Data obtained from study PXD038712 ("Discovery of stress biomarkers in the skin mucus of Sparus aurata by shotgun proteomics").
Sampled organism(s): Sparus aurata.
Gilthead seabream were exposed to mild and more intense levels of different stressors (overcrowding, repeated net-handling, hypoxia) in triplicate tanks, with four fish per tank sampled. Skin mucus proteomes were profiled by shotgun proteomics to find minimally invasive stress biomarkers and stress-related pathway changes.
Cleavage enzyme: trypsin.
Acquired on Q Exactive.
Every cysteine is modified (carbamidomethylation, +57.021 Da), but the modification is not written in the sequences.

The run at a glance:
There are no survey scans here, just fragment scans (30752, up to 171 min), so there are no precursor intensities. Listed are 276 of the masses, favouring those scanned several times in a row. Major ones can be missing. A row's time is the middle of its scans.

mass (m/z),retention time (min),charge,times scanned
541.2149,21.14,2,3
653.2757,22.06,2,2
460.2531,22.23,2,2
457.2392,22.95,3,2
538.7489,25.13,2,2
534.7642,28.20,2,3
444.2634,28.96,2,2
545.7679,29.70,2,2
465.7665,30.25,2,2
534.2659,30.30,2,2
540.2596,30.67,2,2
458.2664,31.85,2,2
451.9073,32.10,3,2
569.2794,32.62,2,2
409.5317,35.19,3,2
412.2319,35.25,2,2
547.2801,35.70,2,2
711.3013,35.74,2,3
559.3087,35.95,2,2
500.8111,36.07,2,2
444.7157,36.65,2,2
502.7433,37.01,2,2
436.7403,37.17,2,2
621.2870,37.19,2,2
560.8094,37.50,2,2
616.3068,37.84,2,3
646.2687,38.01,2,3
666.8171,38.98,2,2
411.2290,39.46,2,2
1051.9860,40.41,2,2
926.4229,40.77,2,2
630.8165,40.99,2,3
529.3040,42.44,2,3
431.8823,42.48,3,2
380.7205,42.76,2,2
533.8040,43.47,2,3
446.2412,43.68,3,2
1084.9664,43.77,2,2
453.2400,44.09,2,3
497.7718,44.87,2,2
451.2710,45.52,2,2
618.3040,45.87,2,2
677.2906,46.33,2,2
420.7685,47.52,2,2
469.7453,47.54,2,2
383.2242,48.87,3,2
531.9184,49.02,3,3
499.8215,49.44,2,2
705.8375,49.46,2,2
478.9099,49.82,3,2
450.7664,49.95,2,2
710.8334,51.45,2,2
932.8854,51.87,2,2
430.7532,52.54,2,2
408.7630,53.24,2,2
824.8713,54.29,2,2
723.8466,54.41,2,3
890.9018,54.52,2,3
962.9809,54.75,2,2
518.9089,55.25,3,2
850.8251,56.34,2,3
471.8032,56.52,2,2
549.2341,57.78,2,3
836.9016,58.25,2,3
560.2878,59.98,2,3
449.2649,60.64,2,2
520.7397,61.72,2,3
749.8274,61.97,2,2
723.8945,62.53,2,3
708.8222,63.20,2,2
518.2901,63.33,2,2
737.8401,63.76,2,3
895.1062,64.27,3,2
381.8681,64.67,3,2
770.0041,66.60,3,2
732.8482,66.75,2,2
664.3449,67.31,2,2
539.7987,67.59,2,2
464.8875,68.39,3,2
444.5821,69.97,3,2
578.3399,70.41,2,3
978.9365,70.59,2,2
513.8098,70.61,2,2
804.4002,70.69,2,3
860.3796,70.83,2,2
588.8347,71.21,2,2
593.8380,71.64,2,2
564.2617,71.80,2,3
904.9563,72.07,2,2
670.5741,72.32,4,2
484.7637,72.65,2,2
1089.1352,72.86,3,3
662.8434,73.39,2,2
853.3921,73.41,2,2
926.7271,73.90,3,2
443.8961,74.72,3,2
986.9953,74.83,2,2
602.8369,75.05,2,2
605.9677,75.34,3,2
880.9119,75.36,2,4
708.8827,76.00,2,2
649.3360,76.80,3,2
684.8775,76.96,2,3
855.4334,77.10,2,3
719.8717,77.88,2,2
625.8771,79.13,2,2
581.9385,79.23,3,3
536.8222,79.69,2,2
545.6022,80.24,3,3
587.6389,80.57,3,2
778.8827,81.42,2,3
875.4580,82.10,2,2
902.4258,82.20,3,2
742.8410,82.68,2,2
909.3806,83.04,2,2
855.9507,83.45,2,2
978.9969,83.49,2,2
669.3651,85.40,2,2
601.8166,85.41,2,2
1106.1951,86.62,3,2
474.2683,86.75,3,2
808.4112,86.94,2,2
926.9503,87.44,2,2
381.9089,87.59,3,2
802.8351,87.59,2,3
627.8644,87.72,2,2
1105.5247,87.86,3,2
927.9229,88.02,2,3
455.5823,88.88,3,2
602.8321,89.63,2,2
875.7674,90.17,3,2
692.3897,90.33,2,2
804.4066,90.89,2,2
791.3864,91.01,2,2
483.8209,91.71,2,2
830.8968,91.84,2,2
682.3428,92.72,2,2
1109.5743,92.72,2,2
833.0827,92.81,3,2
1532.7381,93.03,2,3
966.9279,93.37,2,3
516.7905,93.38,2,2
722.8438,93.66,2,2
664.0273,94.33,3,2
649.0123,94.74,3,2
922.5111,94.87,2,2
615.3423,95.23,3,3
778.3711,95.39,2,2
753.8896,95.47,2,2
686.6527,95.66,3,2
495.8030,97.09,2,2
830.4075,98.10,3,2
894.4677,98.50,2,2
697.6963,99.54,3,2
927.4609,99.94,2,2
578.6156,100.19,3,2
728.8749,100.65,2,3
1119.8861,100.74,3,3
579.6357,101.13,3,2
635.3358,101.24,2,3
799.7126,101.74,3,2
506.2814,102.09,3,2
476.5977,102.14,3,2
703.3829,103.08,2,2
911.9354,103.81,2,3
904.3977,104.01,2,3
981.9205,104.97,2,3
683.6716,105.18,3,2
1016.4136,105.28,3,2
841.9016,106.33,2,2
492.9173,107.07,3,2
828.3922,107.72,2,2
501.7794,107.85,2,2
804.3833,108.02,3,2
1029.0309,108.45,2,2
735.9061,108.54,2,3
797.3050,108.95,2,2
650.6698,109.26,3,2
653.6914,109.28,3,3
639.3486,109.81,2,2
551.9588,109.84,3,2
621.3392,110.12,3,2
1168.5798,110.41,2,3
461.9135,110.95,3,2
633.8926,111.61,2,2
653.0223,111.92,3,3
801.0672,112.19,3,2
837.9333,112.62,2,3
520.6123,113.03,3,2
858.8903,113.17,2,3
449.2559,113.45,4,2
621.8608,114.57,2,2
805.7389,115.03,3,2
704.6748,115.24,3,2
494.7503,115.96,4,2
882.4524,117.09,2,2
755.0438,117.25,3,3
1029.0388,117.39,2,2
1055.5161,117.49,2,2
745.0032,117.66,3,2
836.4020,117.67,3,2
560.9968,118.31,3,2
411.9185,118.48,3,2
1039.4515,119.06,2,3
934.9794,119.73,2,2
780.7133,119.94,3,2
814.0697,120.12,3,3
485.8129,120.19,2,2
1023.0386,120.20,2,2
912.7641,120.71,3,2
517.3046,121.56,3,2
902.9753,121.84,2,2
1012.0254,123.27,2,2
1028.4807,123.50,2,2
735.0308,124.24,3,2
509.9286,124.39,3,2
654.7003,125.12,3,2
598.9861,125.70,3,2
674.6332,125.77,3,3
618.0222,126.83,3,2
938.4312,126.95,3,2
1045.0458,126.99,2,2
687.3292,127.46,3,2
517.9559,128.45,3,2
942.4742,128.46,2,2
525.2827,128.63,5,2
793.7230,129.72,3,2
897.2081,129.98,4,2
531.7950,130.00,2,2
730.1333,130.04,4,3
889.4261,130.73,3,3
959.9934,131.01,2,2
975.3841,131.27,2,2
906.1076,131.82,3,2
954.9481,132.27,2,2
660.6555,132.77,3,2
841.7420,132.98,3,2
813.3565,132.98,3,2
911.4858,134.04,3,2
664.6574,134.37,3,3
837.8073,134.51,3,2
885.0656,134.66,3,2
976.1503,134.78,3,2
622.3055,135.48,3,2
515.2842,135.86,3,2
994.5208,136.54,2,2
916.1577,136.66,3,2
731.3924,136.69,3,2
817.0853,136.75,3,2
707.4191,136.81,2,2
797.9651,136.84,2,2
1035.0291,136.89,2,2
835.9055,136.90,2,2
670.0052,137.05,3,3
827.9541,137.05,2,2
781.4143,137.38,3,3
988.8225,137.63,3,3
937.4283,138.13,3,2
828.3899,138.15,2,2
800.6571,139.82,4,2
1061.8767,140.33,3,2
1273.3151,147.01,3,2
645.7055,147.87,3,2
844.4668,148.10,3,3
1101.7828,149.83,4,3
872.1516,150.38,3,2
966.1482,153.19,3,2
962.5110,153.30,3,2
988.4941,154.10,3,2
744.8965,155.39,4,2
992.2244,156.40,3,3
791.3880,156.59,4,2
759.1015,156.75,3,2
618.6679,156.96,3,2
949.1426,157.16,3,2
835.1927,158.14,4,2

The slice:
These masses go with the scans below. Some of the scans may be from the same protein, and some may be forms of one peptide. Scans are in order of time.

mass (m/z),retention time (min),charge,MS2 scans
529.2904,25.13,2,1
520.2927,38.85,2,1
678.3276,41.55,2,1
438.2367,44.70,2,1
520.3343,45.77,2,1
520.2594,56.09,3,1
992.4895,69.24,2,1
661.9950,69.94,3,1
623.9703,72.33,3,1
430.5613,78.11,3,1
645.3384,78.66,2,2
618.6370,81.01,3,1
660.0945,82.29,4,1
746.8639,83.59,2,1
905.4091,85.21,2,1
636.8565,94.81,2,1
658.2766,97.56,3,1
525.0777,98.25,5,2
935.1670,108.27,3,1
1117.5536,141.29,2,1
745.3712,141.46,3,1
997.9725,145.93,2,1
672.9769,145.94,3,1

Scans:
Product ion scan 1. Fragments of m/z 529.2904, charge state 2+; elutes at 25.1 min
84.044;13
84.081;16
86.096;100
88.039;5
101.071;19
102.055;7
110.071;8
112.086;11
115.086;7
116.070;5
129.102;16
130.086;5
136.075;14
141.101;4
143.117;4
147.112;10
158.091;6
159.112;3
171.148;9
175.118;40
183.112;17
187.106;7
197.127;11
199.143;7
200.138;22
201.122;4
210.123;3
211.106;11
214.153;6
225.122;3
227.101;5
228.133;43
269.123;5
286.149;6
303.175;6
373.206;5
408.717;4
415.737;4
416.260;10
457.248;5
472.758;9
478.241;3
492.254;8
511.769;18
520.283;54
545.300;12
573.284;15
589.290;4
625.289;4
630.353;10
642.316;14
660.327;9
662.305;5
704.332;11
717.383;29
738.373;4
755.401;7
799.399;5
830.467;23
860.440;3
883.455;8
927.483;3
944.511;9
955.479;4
Peptide candidates:
  QLRDEIQR | 0.99
Protein: Periplakin (PPL, A0A671V0I1)
Explained peaks:
ion	m/z
Imm-E-H2O	84.04
Imm-L/I	86.10
Imm-D	88.04
a1	101.07
Imm-E	102.06
Imm-R-NH3	112.09
y1-NH3	158.09
y1	175.12
a2	214.15
b2-NH3	225.12
y2-NH3	286.15
y2	303.18
y6^2+	408.72
y3	416.26
parent-H2O^2+	520.28
y4	545.30
b5-NH3	625.29
b5	642.32
y5	660.33
b6-NH3	738.37
b6	755.40
y6-NH3	799.40
b7	883.46

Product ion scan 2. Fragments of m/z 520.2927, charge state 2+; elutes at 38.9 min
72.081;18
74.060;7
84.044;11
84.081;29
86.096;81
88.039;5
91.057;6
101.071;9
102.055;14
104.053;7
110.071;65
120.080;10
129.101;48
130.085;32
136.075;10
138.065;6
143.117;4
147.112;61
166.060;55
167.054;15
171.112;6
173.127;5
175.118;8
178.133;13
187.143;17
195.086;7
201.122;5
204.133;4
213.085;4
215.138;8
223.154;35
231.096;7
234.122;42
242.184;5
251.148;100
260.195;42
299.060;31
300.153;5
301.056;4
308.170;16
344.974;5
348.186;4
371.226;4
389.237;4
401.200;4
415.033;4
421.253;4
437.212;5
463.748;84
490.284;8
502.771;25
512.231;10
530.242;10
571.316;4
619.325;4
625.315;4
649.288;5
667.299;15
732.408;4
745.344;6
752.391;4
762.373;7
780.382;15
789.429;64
Peptide candidates:
  LHGLETEIK | 0.99
Protein: Periplakin (PPL, A0A671V0I1)
Explained peaks:
ion	m/z
Imm-T	74.06
Imm-E-H2O	84.04
Imm-K-NH3	84.08
Imm-L/I	86.10
Imm-E	102.06
Imm-H	110.07
y1-H2O	129.10
y1-NH3	130.09
int(GL-CO)	143.12
y1	147.11
int(GL)	171.11
int(HG)	195.09
int(ET-H2O)	213.09
a2	223.15
int(ET)	231.10
y2-H2O	242.18
b2	251.15
y2	260.20
int(GLE)	300.15
b3	308.17
y3-H2O	371.23
y3	389.24
int(GLET)	401.20
b4	421.25
int(HGLE)	437.21
y8^2+	463.75
y4	490.28
y5	619.33
y6	732.41
a7	752.39
b7-H2O	762.37
b7	780.38
y7	789.43

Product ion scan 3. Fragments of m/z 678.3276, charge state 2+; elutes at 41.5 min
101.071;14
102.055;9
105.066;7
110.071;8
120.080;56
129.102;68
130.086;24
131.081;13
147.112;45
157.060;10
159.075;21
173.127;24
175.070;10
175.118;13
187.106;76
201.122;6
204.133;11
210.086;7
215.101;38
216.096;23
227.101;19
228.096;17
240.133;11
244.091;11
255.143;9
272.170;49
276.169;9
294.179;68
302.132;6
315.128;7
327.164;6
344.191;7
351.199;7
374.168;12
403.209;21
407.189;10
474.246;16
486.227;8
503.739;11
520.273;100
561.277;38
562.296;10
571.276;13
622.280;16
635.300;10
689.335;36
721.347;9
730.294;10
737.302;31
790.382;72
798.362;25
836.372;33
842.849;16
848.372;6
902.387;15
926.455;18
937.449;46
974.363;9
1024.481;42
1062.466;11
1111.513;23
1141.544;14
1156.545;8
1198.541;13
Peptide candidates:
  DVSQKYDPEFK | 0.99
Protein: Periplakin (PPL, A0A671V0I1)
Explained peaks:
ion	m/z
Imm-Q	101.07
Imm-E	102.06
Imm-F	120.08
y1-H2O	129.10
y1-NH3	130.09
y1	147.11
a2	187.11
b2	215.10
y2-H2O	276.17
y2	294.18
b3	302.13
int(SQK)	344.19
int(PEF)	374.17
int(KYD)	407.19
y4	520.27
y9^2+	571.28
y5	635.30
b6	721.35
y6	798.36
b7	836.37
y7	926.46
b9	1062.47
y9	1141.54

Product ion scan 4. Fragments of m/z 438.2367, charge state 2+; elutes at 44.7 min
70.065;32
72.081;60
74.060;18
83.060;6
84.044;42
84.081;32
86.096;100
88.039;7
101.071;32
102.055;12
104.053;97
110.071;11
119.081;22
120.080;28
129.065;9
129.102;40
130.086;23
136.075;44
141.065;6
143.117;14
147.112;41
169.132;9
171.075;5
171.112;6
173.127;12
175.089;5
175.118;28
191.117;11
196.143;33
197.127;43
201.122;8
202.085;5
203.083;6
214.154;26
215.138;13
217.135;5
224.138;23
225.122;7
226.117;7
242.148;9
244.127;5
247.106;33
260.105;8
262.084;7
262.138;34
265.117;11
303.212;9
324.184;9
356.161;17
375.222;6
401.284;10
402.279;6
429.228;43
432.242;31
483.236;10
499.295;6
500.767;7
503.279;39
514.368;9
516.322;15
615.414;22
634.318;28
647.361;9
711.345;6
Peptide candidates:
  QLMAGLDK | 0.99
Protein: Periplakin (PPL, A0A671V0I1)
Explained peaks:
ion	m/z
Imm-Q-NH3	84.04
Imm-K-NH3	84.08
Imm-L/I	86.10
Imm-D	88.04
a1	101.07
Imm-M	104.05
int(AG)	129.07
y1-H2O	129.10
y1-NH3	130.09
int(GL-CO)	143.12
y1	147.11
int(GL)	171.11
int(MA-CO)	175.09
int(MA)	203.08
a2	214.15
b2-H2O	224.14
b2-NH3	225.12
b2	242.15
y2-H2O	244.13
int(MAG)	260.11
y2	262.14
b3-NH3	356.16
y3	375.22
parent-H2O^2+	429.23
y4	432.24
b5-H2O	483.24
y5	503.28
y6	634.32
b7-H2O	711.35

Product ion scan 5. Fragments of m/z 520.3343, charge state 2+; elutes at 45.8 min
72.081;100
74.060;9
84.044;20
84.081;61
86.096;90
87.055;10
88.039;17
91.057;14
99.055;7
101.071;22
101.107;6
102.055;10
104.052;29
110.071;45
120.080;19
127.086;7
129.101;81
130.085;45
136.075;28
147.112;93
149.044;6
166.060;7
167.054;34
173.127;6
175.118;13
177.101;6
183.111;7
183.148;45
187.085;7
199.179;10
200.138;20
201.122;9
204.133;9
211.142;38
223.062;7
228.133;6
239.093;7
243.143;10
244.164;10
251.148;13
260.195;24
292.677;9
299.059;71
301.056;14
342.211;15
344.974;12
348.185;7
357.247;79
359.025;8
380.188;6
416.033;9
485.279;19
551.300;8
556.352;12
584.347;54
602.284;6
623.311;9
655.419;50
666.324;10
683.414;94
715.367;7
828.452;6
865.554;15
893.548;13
Peptide candidates:
  RSLQVVPLK | 0.98
Protein: Periplakin (PPL, A0A671V0I1)
Explained peaks:
ion	m/z
Imm-V	72.08
Imm-Q-NH3	84.04
Imm-K-NH3	84.08
Imm-L/I	86.10
Imm-Q	101.07
Imm-K	101.11
y1-H2O	129.10
y1-NH3	130.09
y1	147.11
int(SL-CO)	173.13
int(SL-H2O)	183.11
int(PL-CO)	183.15
int(QV-CO)	200.14
int(SL)	201.12
int(PL)	211.14
int(QV)	228.13
b4^2+	243.14
y2	260.20
b5^2+	292.68
b6^2+	342.21
y3	357.25
b4	485.28
a5	556.35
b5	584.35
a6	655.42
b6	683.41
a8	865.55
b8	893.55

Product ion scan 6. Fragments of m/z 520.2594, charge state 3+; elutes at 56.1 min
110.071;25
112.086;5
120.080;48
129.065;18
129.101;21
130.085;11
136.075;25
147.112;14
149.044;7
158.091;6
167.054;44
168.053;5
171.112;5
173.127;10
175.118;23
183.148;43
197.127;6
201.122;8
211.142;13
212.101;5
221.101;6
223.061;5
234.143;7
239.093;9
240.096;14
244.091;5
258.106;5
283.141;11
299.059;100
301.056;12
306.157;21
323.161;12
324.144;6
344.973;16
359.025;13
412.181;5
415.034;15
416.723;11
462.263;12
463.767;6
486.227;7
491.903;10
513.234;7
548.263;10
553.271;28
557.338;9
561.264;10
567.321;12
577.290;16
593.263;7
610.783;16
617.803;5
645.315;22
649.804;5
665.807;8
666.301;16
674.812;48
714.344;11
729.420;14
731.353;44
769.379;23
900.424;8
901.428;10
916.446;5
Peptide candidates:
  PLQDSADRLQEMR | 0.99
Protein: Periplakin (PPL, A0A671V0I1)
Explained peaks:
ion	m/z
Imm-R-NH3	112.09
y1-NH3	158.09
y1	175.12
a2	183.15
b2	211.14
y2	306.16
y6^2+	416.72
y9^2+	553.27
y10^2+	610.78
y11-H2O^2+	665.81
y11-NH3^2+	666.30
y11^2+	674.81
y12^2+	731.35

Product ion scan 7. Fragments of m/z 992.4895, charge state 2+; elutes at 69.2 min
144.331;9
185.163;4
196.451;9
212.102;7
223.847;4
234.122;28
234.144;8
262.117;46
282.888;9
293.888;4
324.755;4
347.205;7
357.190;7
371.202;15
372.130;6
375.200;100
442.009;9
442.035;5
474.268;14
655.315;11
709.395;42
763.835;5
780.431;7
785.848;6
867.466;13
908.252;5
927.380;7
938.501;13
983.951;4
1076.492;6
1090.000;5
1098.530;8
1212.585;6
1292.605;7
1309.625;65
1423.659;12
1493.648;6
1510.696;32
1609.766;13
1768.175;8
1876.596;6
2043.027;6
Peptide candidates:
  NFLVSNPNCASAPQLHSK | 0.99
Protein: Periplakin (PPL, A0A671V0I1)
Explained peaks:
ion	m/z
int(NP)	212.10
a2	234.12
y2	234.14
b2	262.12
a3	347.21
b3-H2O	357.19
y3	371.20
int(PNC)	372.13
b3	375.20
b4	474.27
y12^2+	655.32
y6	709.40
y7	780.43
y8	867.47
y9	938.50
y10	1098.53
y12-NH3	1292.61
y12	1309.63
y13	1423.66
y14	1510.70
y15	1609.77

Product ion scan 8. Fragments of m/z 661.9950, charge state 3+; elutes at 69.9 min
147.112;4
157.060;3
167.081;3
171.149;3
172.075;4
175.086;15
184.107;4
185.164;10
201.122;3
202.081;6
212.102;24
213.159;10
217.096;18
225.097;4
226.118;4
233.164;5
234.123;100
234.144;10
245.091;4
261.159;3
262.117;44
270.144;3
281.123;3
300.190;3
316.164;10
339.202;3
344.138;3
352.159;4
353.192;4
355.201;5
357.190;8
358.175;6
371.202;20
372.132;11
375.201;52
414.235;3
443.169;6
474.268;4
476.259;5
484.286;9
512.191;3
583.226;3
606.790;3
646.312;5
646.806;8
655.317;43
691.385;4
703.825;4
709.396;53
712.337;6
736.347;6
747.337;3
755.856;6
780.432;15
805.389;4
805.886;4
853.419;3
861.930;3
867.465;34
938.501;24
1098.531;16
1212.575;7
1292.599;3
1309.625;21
The same neutral mass as scan 7, in a different charge state. The peaks in common include that scan's y3, y6, y7, y8, y9, y10, y12 and y12^2+.
Peptide candidates:
  NFLVSNPNCASAPQLHSK | 0.99
Protein: Periplakin (PPL, A0A671V0I1)
Explained peaks:
ion	m/z
y1	147.11
int(NP-CO)	184.11
int(LV-CO)	185.16
int(SN)	202.08
int(NP)	212.10
int(LV)	213.16
int(HS)	225.10
int(PQ)	226.12
int(FL-CO)	233.16
a2	234.12
y2	234.14
b2-NH3	245.09
int(FL)	261.16
b2	262.12
int(LVS)	300.19
int(PQL)	339.20
y3-H2O	353.19
y6^2+	355.20
b3-H2O	357.19
b3-NH3	358.18
y3	371.20
int(PNC)	372.13
b3	375.20
int(LVSN)	414.24
int(PNCA)	443.17
b4	474.27
int(PQLH)	476.26
y4	484.29
y11^2+	606.79
y12-H2O^2+	646.31
y12-NH3^2+	646.81
y12^2+	655.32
y6-H2O	691.39
y13-NH3^2+	703.83
y6	709.40
y13^2+	712.34
y14-NH3^2+	747.34
y14^2+	755.86
y7	780.43
y15^2+	805.39
y15^2+ 13C	805.89
y16-NH3^2+	853.42
y16^2+	861.93
y8	867.47
y9	938.50
y10	1098.53
y11	1212.58
y12-NH3	1292.60
y12	1309.63

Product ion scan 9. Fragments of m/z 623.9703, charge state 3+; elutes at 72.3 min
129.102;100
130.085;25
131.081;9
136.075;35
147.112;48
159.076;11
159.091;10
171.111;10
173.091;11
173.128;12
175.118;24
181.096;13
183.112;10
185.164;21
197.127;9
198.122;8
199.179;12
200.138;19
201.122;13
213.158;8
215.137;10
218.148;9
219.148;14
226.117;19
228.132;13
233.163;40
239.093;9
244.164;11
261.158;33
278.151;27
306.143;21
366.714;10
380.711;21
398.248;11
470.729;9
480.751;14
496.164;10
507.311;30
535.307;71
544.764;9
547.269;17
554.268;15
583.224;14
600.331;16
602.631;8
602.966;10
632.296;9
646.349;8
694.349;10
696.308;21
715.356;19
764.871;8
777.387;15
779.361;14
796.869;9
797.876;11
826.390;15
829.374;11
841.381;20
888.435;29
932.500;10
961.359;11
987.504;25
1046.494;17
Peptide candidates:
  RLQHPQAEM[Oxidation]IEQDMK | 0.99
Protein: Periplakin (PPL, A0A671V0I1)
Explained peaks:
ion	m/z
y1-H2O	129.10
y1-NH3	130.09
y1	147.11
y2	278.15
b6^2+	380.71
b3	398.25
b8^2+	480.75
a4	507.31
b4	535.31
b9^2+	554.27
parent-CH4SO^3+	602.63
parent-CH4SO^3+ 13C	602.97
b13^2+	796.87

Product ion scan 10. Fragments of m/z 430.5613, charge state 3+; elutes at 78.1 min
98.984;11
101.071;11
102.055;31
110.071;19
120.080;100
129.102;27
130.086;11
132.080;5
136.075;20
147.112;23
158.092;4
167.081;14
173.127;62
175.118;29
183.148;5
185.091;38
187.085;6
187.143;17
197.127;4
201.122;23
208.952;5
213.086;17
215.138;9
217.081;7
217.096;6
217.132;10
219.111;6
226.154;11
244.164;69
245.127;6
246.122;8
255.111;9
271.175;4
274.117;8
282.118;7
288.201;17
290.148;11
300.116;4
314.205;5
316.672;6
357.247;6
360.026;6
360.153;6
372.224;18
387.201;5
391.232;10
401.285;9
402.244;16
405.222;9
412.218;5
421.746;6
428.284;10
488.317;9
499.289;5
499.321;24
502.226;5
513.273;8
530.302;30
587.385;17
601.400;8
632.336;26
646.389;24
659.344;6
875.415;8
Peptide candidates:
  SLITDTEQNLR | 0.99
Protein: Periplakin (PPL, A0A671V0I1)
Explained peaks:
ion	m/z
Imm-Q	101.07
Imm-E	102.06
y1-NH3	158.09
a2	173.13
y1	175.12
b2	201.12
y2-NH3	271.18
y2	288.20
b3	314.21
y3	402.24
y4-NH3	513.27
y4	530.30
y5	659.34
y7	875.42
Probable co-eluting peptide: DPFAALPK (2+), giving y1 147.11, b2 213.09, y2 244.16, y3 357.25, b3 360.15, y4 428.28, y5 499.32, b5 502.23, y6 646.39

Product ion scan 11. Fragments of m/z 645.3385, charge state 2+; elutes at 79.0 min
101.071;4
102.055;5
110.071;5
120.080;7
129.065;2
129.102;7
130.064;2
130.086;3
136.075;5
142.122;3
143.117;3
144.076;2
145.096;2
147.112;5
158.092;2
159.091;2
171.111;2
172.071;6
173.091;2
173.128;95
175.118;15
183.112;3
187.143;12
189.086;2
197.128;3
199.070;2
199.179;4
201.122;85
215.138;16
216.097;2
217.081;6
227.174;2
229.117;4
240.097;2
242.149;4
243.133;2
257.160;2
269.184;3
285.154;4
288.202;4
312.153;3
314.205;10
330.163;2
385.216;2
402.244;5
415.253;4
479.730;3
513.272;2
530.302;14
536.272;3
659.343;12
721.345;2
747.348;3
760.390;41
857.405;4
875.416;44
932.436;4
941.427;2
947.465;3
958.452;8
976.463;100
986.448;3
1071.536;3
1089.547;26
The same neutral mass as scan 10, at another charge. The peaks in common include that scan's b2, b3, y1, y2, y3, y4, y5 and y7.
Peptide candidates:
  SLITDTEQNLR | 0.99
Protein: Periplakin (PPL, A0A671V0I1)
Explained peaks:
ion	m/z
Imm-Q	101.07
Imm-E	102.06
y1-NH3	158.09
a2	173.13
y1	175.12
b2-H2O	183.11
int(IT-CO)	187.14
int(TD-CO)	189.09
int(IT-H2O)	197.13
int(TD-H2O)	199.07
int(LI-CO)	199.18
b2	201.12
int(IT)	215.14
int(TD)	217.08
int(LI)	227.17
y2	288.20
int(ITD-H2O)	312.15
b3	314.21
int(ITD)	330.16
y3-NH3	385.22
y3	402.24
b4	415.25
y8-H2O^2+	479.73
y4-NH3	513.27
y4	530.30
y9-H2O^2+	536.27
y5	659.34
y6	760.39
y7-H2O	857.41
y7	875.42
y8-H2O	958.45
y8	976.46
y9-H2O	1071.54
y9	1089.55

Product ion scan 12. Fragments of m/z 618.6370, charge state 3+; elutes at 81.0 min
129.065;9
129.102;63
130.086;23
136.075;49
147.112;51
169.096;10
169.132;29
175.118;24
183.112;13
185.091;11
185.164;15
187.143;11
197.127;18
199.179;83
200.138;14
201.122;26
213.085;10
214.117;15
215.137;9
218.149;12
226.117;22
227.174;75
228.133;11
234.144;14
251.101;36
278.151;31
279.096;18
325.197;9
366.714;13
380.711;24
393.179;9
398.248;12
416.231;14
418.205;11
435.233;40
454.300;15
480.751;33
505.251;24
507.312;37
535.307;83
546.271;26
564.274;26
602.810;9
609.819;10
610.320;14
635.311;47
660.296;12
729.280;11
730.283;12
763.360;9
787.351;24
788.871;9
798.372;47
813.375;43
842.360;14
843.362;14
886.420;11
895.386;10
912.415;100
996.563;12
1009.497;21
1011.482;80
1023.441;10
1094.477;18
Compared with scan 9, the neutral mass is about 16.00 Da lighter. The peaks in common include scan 9's b3, b4, b6^2+, b8^2+, y1 and y2. Shifted by that mass, divided by the ion's charge: that scan's b9^2+ to 546.27, b13^2+ to 788.87.
Peptide candidates:
  RLQHPQAEMIEQDMK | 0.99
Protein: Periplakin (PPL, A0A671V0I1)
Explained peaks:
ion	m/z
y1-H2O	129.10
y1-NH3	130.09
y1	147.11
y2	278.15
b6^2+	380.71
y3	393.18
b3	398.25
b7^2+	416.23
b8^2+	480.75
a4	507.31
b4	535.31
b9^2+	546.27
b10^2+	602.81
y11^2+	660.30
y6	763.36
b13^2+	788.87
y8	1023.44
y9	1094.48

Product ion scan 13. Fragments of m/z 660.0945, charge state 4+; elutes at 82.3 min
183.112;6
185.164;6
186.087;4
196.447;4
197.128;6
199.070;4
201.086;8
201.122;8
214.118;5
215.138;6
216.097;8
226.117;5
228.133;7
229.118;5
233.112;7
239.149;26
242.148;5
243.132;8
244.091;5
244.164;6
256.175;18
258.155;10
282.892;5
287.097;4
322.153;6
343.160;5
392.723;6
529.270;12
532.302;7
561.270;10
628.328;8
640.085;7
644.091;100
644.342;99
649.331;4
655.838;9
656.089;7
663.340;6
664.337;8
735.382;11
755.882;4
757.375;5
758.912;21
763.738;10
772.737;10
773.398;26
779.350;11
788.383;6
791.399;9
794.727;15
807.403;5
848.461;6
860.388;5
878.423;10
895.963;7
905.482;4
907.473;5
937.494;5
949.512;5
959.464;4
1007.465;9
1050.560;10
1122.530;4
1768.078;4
Peptide candidates:
  VRPPLEQSRPLQDSADRLQEM[Oxidation]R | 0.60
  anything else | 0.40
Protein: Periplakin (PPL, A0A671V0I1), if the peptide is right
Explained peaks:
ion	m/z
b2-NH3	239.15
b2	256.18
y2-CH4SO	258.16
y2	322.15
y9-CH4SO^2+	529.27
b9^2+	532.30
y9^2+	561.27
parent-CH4SO^4+	644.09
parent-CH4SO^4+ 13C	644.34
parent-NH3^4+	655.84
parent-NH3^4+ 13C	656.09
b13^2+	758.91
b20^3+	772.74
y20^3+	794.73

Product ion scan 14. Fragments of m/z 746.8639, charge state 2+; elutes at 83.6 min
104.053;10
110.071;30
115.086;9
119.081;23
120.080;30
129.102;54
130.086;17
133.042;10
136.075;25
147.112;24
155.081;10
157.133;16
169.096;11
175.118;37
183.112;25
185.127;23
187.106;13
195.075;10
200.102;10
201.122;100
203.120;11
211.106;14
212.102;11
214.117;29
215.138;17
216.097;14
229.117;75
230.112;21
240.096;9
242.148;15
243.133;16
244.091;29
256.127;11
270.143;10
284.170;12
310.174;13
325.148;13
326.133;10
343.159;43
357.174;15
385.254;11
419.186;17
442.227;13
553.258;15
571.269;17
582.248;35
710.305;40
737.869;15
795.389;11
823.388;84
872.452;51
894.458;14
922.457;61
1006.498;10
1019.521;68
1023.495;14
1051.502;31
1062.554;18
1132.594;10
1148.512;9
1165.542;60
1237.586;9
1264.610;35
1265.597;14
Peptide candidates:
  EVVNEVLQYRED | 0.99
Protein: Periplakin (PPL, A0A671V0I1)
Explained peaks:
ion	m/z
Imm-Y	136.08
a2	201.12
b2-H2O	211.11
int(VN)	214.12
int(NE-CO)	216.10
b2	229.12
int(LQ)	242.15
int(NE)	244.09
b3-H2O	310.17
int(VNE-H2O)	325.15
int(VNE)	343.16
y3	419.19
b4	442.23
b5-H2O	553.26
b5	571.27
y4	582.25
y5	710.31
y6	823.39
b8-NH3	894.46
y7	922.46
y8	1051.50
y9-NH3	1148.51
y9	1165.54
y10	1264.61

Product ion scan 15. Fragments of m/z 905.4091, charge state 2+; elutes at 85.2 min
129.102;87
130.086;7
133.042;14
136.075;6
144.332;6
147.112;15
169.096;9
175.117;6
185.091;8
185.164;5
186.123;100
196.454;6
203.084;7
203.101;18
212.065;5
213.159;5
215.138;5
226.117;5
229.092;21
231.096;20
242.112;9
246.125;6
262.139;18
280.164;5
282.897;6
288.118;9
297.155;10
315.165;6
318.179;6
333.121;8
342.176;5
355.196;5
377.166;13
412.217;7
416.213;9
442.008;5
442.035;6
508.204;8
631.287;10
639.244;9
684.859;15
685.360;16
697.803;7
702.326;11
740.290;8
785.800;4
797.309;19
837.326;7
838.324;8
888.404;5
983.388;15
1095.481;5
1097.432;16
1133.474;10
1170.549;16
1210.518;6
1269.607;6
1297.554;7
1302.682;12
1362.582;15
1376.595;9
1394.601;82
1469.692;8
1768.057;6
Peptide candidates:
  TEGKPSINWGTMMDDK | 0.99
Protein: Periplakin (PPL, A0A671V0I1)
Explained peaks:
ion	m/z
y1-H2O	129.10
y1-NH3	130.09
y1	147.11
a2	203.10
b2	231.10
y2	262.14
b3	288.12
int(EGK-H2O)	297.16
int(EGK)	315.17
y3	377.17
int(EGKP)	412.22
b4	416.21
y4	508.20
y5	639.24
y12^2+	697.80
y6	740.29
y7	797.31
y8	983.39
y9	1097.43
y10	1210.52
y11	1297.55
y12-H2O	1376.60
y12	1394.60

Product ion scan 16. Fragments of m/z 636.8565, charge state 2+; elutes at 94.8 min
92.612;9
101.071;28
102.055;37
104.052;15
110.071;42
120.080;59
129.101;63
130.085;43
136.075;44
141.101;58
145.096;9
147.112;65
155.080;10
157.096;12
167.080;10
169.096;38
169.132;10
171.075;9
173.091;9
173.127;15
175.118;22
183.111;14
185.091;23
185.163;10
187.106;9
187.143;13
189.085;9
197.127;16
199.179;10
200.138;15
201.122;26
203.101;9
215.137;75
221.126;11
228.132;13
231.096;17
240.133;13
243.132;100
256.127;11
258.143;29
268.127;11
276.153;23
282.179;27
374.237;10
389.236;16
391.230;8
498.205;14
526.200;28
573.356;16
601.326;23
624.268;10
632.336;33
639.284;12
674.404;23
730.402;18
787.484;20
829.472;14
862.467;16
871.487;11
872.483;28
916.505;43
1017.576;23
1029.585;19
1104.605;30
Peptide candidates:
  APSTELTALIEK | 0.99
Protein: Periplakin (PPL, A0A671V0I1)
Explained peaks:
ion	m/z
Imm-E	102.06
y1-H2O	129.10
y1-NH3	130.09
a2	141.10
y1	147.11
b2	169.10
a3	228.13
b3	256.13
y2-H2O	258.14
y2	276.15
y3	389.24
y5	573.36
y11^2+	601.33
y6	674.40
y7	787.48
y9	1017.58
y10	1104.61

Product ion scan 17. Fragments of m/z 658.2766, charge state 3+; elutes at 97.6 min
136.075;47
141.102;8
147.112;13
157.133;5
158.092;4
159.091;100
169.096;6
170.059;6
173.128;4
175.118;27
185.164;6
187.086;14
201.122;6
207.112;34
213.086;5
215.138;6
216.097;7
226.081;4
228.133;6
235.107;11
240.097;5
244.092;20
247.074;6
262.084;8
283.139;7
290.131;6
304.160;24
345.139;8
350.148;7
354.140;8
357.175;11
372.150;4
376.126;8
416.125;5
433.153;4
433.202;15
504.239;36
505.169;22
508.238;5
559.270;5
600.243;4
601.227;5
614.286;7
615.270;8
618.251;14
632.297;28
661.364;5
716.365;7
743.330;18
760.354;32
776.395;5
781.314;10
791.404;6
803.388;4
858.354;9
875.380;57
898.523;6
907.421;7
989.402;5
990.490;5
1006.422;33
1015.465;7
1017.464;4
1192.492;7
Peptide candidates:
  CTNELYWMDQQAEER | 0.99
Protein: Periplakin (PPL, A0A671V0I1)
Explained peaks:
ion	m/z
Imm-Y	136.08
y1-NH3	158.09
Imm-W	159.09
y1	175.12
int(TN)	216.10
int(NE-H2O)	226.08
int(NE)	244.09
int(MD)	247.07
b2	262.08
y2	304.16
int(TNE)	345.14
int(YW)	350.15
int(NEL)	357.18
int(DQQ)	372.15
b3	376.13
int(WMD)	433.15
y3	433.20
y4	504.24
b4	505.17
b5-H2O	600.24
b5-NH3	601.23
y5-H2O	614.29
y5-NH3	615.27
b5	618.25
y5	632.30
y6-NH3	743.33
y6	760.35
b6	781.31
y7-NH3	858.35
y7	875.38
y8-NH3	989.40
y8	1006.42
y9	1192.49

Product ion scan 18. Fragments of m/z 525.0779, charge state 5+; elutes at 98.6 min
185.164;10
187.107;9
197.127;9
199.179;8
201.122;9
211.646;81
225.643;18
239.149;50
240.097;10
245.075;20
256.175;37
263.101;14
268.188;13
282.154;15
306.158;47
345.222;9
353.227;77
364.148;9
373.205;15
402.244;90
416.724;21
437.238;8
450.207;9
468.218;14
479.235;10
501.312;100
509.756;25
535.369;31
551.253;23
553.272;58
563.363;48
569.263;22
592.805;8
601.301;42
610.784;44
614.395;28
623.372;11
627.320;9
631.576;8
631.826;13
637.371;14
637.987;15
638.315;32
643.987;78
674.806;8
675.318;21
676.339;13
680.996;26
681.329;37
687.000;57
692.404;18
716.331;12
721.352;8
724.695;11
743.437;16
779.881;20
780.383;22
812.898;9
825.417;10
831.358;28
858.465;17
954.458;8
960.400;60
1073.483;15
Against scan 6, this peptide measures about 1062.60 Da heavier. Shared peaks include scan 6's y2, y6^2+, y9^2+ and y10^2+.
Peptide candidates:
  VRPPLEQSRPLQDSADRLQEMR | 0.99
Protein: Periplakin (PPL, A0A671V0I1)
Explained peaks:
ion	m/z
b4^2+	225.64
b2-NH3	239.15
b2	256.18
y2	306.16
b3	353.23
y6^2+	416.72
int(PPLE)	437.24
y11^3+	450.21
y8^2+	509.76
a5	535.37
y9^2+	553.27
b5	563.36
y15^3+	601.30
y10^2+	610.78
b11^2+	637.37
y16^3+	643.99
y5	676.34
y17^3+	687.00
b6	692.40
y18^3+	724.70
y13^2+	779.88
y13^2+ 13C	780.38

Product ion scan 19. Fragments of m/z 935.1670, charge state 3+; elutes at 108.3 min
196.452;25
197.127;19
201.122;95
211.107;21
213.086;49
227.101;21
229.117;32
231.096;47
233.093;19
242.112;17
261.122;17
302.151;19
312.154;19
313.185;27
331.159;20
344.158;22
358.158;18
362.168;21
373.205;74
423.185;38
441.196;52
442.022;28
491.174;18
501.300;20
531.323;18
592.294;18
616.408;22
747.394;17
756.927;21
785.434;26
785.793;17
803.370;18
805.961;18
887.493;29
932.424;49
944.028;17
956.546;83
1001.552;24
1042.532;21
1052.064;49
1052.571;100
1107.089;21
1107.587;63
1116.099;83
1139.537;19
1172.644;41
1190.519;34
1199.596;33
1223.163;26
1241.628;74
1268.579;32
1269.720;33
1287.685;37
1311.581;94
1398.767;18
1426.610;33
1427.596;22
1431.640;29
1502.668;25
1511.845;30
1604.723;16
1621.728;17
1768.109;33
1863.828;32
Peptide candidates:
  EVETIQTDIYVLEGQKPQDTIVKR isolated at M+1 | 0.99
Protein: Periplakin (PPL, A0A671V0I1)
Explained peaks:
ion	m/z
a2	201.12
b2-H2O	211.11
int(ET-H2O)	213.09
b2	229.12
int(ET)	231.10
b3	358.16
b4-H2O	441.20
y5	616.41
y14^2+	805.96
y15^2+	887.49
y16^2+	944.03
y8	956.55
y17^2+	1001.55
y18^2+	1052.06
y18^2+ 13C	1052.57
y19-H2O^2+	1107.09
y19-NH3^2+	1107.59
y19^2+	1116.10
y20^2+	1172.64
y21^2+	1223.16
b22-H2O^2+	1241.63
y11	1269.72
y22^2+	1287.69
y12	1398.77
y13	1511.85

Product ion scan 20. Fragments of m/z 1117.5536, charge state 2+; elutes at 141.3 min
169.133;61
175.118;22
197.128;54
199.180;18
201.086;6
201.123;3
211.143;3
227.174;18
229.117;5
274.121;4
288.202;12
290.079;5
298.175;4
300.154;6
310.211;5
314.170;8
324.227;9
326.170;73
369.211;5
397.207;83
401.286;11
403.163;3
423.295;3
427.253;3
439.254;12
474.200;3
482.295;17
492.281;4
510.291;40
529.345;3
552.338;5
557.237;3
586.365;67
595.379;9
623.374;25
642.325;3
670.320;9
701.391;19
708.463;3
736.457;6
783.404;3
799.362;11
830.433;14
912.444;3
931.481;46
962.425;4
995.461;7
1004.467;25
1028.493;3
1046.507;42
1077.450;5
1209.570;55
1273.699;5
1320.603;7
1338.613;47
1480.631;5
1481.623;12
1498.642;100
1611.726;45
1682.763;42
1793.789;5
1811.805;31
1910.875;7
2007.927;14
Peptide candidates:
  LLPVEALCEYDTEDGQILR | 0.99
Protein: Periplakin (PPL, A0A671V0I1)
Explained peaks:
ion	m/z
int(PV-CO)	169.13
y1	175.12
int(PV)	197.13
a2	199.18
int(EA)	201.09
int(VE-CO)	201.12
int(LP)	211.14
b2	227.17
int(VE)	229.12
int(LC)	274.12
y2	288.20
int(CE)	290.08
int(VEA)	300.15
int(LPV)	310.21
int(EAL)	314.17
b3	324.23
int(PVE)	326.17
int(PVEA)	397.21
y3	401.29
int(LCE)	403.16
b4	423.30
int(LPVE)	439.25
int(EALC)	474.20
int(PVEAL)	510.29
y4	529.35
b5	552.34
y5	586.37
a6	595.38
b6	623.37
int(PVEALC)	670.32
y6	701.39
a7	708.46
b7	736.46
y7	830.43
y8	931.48
y17-H2O^2+	995.46
y17^2+	1004.47
y9-H2O	1028.49
y9	1046.51
y10	1209.57
y11-H2O	1320.60
y11	1338.61
y12-H2O	1480.63
y12-NH3	1481.62
y12	1498.64
y13	1611.73
y14	1682.76
y15-H2O	1793.79
y15	1811.81
y16	1910.88
y17	2007.93

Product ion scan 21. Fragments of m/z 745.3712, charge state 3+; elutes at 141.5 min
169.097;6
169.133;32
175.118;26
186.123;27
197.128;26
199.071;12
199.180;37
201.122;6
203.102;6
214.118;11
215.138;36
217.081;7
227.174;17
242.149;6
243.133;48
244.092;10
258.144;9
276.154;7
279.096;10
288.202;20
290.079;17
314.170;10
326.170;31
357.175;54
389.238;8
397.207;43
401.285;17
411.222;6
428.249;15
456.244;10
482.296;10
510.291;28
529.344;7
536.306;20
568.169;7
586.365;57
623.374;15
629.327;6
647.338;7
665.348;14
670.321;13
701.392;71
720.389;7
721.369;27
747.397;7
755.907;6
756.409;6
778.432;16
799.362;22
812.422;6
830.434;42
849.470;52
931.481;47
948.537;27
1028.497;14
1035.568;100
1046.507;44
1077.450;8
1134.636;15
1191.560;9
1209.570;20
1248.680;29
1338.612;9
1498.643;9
The same neutral mass as scan 20, in a different charge state and at about the same time. Recurring here: that scan's y5, y6, y7, y8, y9, y10, y11 and y12.
Peptide candidates:
  LLPVEALCEYDTEDGQILR | 0.99
Protein: Periplakin (PPL, A0A671V0I1)
Explained peaks:
ion	m/z
y1	175.12
a2	199.18
b2	227.17
y2	288.20
int(EAL)	314.17
int(PVE)	326.17
int(PVEA)	397.21
y3	401.29
int(PVEAL)	510.29
y4	529.34
int(CEYD)	568.17
y5	586.37
b6	623.37
int(PVEALC)	670.32
y6	701.39
y7-H2O	812.42
y7	830.43
y8	931.48
y9-H2O	1028.50
y9	1046.51
y10-H2O	1191.56
y10	1209.57
y11	1338.61
y12	1498.64

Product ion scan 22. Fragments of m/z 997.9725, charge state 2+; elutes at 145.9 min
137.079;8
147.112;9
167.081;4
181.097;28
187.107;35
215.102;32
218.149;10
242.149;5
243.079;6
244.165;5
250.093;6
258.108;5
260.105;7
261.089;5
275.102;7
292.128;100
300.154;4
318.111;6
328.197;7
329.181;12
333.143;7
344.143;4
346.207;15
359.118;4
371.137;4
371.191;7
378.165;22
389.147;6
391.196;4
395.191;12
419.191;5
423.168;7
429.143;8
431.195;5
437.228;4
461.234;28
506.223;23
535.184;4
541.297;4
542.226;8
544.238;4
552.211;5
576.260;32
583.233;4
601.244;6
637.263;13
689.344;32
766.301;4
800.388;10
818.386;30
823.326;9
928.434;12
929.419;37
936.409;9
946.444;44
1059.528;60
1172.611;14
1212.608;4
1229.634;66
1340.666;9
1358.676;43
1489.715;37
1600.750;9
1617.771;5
Peptide candidates:
  DVYQMEGLIQELDDQAK | 0.99
Protein: Periplakin (PPL, A0A671V0I1)
Explained peaks:
ion	m/z
y1	147.11
a2	187.11
b2	215.10
y2	218.15
int(IQ)	242.15
int(ME-H2O)	243.08
int(QE)	258.11
int(QM)	260.11
int(ME)	261.09
int(YQ)	292.13
int(EGL)	300.15
int(MEG)	318.11
y3-H2O	328.20
y3-NH3	329.18
int(LDD)	344.14
y3	346.21
int(DDQ)	359.12
int(QME-H2O)	371.14
int(IQE)	371.19
b3	378.17
int(QME)	389.15
int(VYQ)	391.20
int(YQM)	423.17
int(MEGL)	431.20
y4	461.23
b4	506.22
int(YQME)	552.21
y5	576.26
b5	637.26
y6	689.34
b6	766.30
y7	818.39
b7	823.33
y8-H2O	928.43
y8-NH3	929.42
b8	936.41
y8	946.44
y9	1059.53
y10	1172.61
y11-NH3	1212.61
y11	1229.63
y12-H2O	1340.67
y12	1358.68
y13	1489.72
y14-NH3	1600.75
y14	1617.77

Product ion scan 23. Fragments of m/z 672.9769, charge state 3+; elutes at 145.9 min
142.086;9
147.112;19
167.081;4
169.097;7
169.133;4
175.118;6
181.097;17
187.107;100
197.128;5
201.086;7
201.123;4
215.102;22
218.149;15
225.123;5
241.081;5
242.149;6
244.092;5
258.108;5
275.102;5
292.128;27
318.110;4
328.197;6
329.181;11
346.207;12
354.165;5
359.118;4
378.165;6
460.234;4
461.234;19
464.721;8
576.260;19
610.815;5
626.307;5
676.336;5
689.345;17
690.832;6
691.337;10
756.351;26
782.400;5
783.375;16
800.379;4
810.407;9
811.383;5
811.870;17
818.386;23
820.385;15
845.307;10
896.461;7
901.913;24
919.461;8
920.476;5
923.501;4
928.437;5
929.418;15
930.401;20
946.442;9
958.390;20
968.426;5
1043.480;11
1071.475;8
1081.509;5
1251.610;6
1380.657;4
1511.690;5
Peptide candidates: no peptide assigned

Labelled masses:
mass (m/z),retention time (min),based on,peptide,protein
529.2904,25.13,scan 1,QLRDEIQR,PPL
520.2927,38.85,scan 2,LHGLETEIK,PPL
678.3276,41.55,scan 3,DVSQKYDPEFK,PPL
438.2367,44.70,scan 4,QLMAGLDK,PPL
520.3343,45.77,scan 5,RSLQVVPLK,PPL
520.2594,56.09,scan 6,PLQDSADRLQEMR,PPL
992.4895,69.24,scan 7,NFLVSNPNCASAPQLHSK,PPL
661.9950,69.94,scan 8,NFLVSNPNCASAPQLHSK,PPL
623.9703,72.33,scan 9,RLQHPQAEM[Oxidation]IEQDMK,PPL
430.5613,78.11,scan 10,SLITDTEQNLR,PPL
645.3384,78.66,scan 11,SLITDTEQNLR,PPL
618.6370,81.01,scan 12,RLQHPQAEMIEQDMK,PPL
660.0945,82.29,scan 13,VRPPLEQSRPLQDSADRLQEM[Oxidation]R (uncertain),"PPL, if the peptide is right"
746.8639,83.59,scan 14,EVVNEVLQYRED,PPL
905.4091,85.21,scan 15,TEGKPSINWGTMMDDK,PPL
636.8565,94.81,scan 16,APSTELTALIEK,PPL
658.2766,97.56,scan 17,CTNELYWMDQQAEER,PPL
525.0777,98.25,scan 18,VRPPLEQSRPLQDSADRLQEMR,PPL
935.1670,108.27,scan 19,EVETIQTDIYVLEGQKPQDTIVKR isolated at M+1,PPL
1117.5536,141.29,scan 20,LLPVEALCEYDTEDGQILR,PPL
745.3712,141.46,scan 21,LLPVEALCEYDTEDGQILR,PPL
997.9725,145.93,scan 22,DVYQMEGLIQELDDQAK,PPL
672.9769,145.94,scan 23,unassigned,-

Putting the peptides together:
- Scans 1, 2, 3, 4, 5, 6, 7, 8, 9, 10, 11, 12, 14, 15, 16, 17, 18, 19, 20, 21 and 22: 17 peptides of Periplakin (PPL, A0A671V0I1). These scans cover residues 18-29, 90-104, 126-141, 218-232, 338-365, 380-388, 397-415, 506-513, 529-550, 572-589, 667-677, 913-936, 979-987, 1272-1279 and 1291-1302 of its 1758 residues. Scan 13 may belong here too.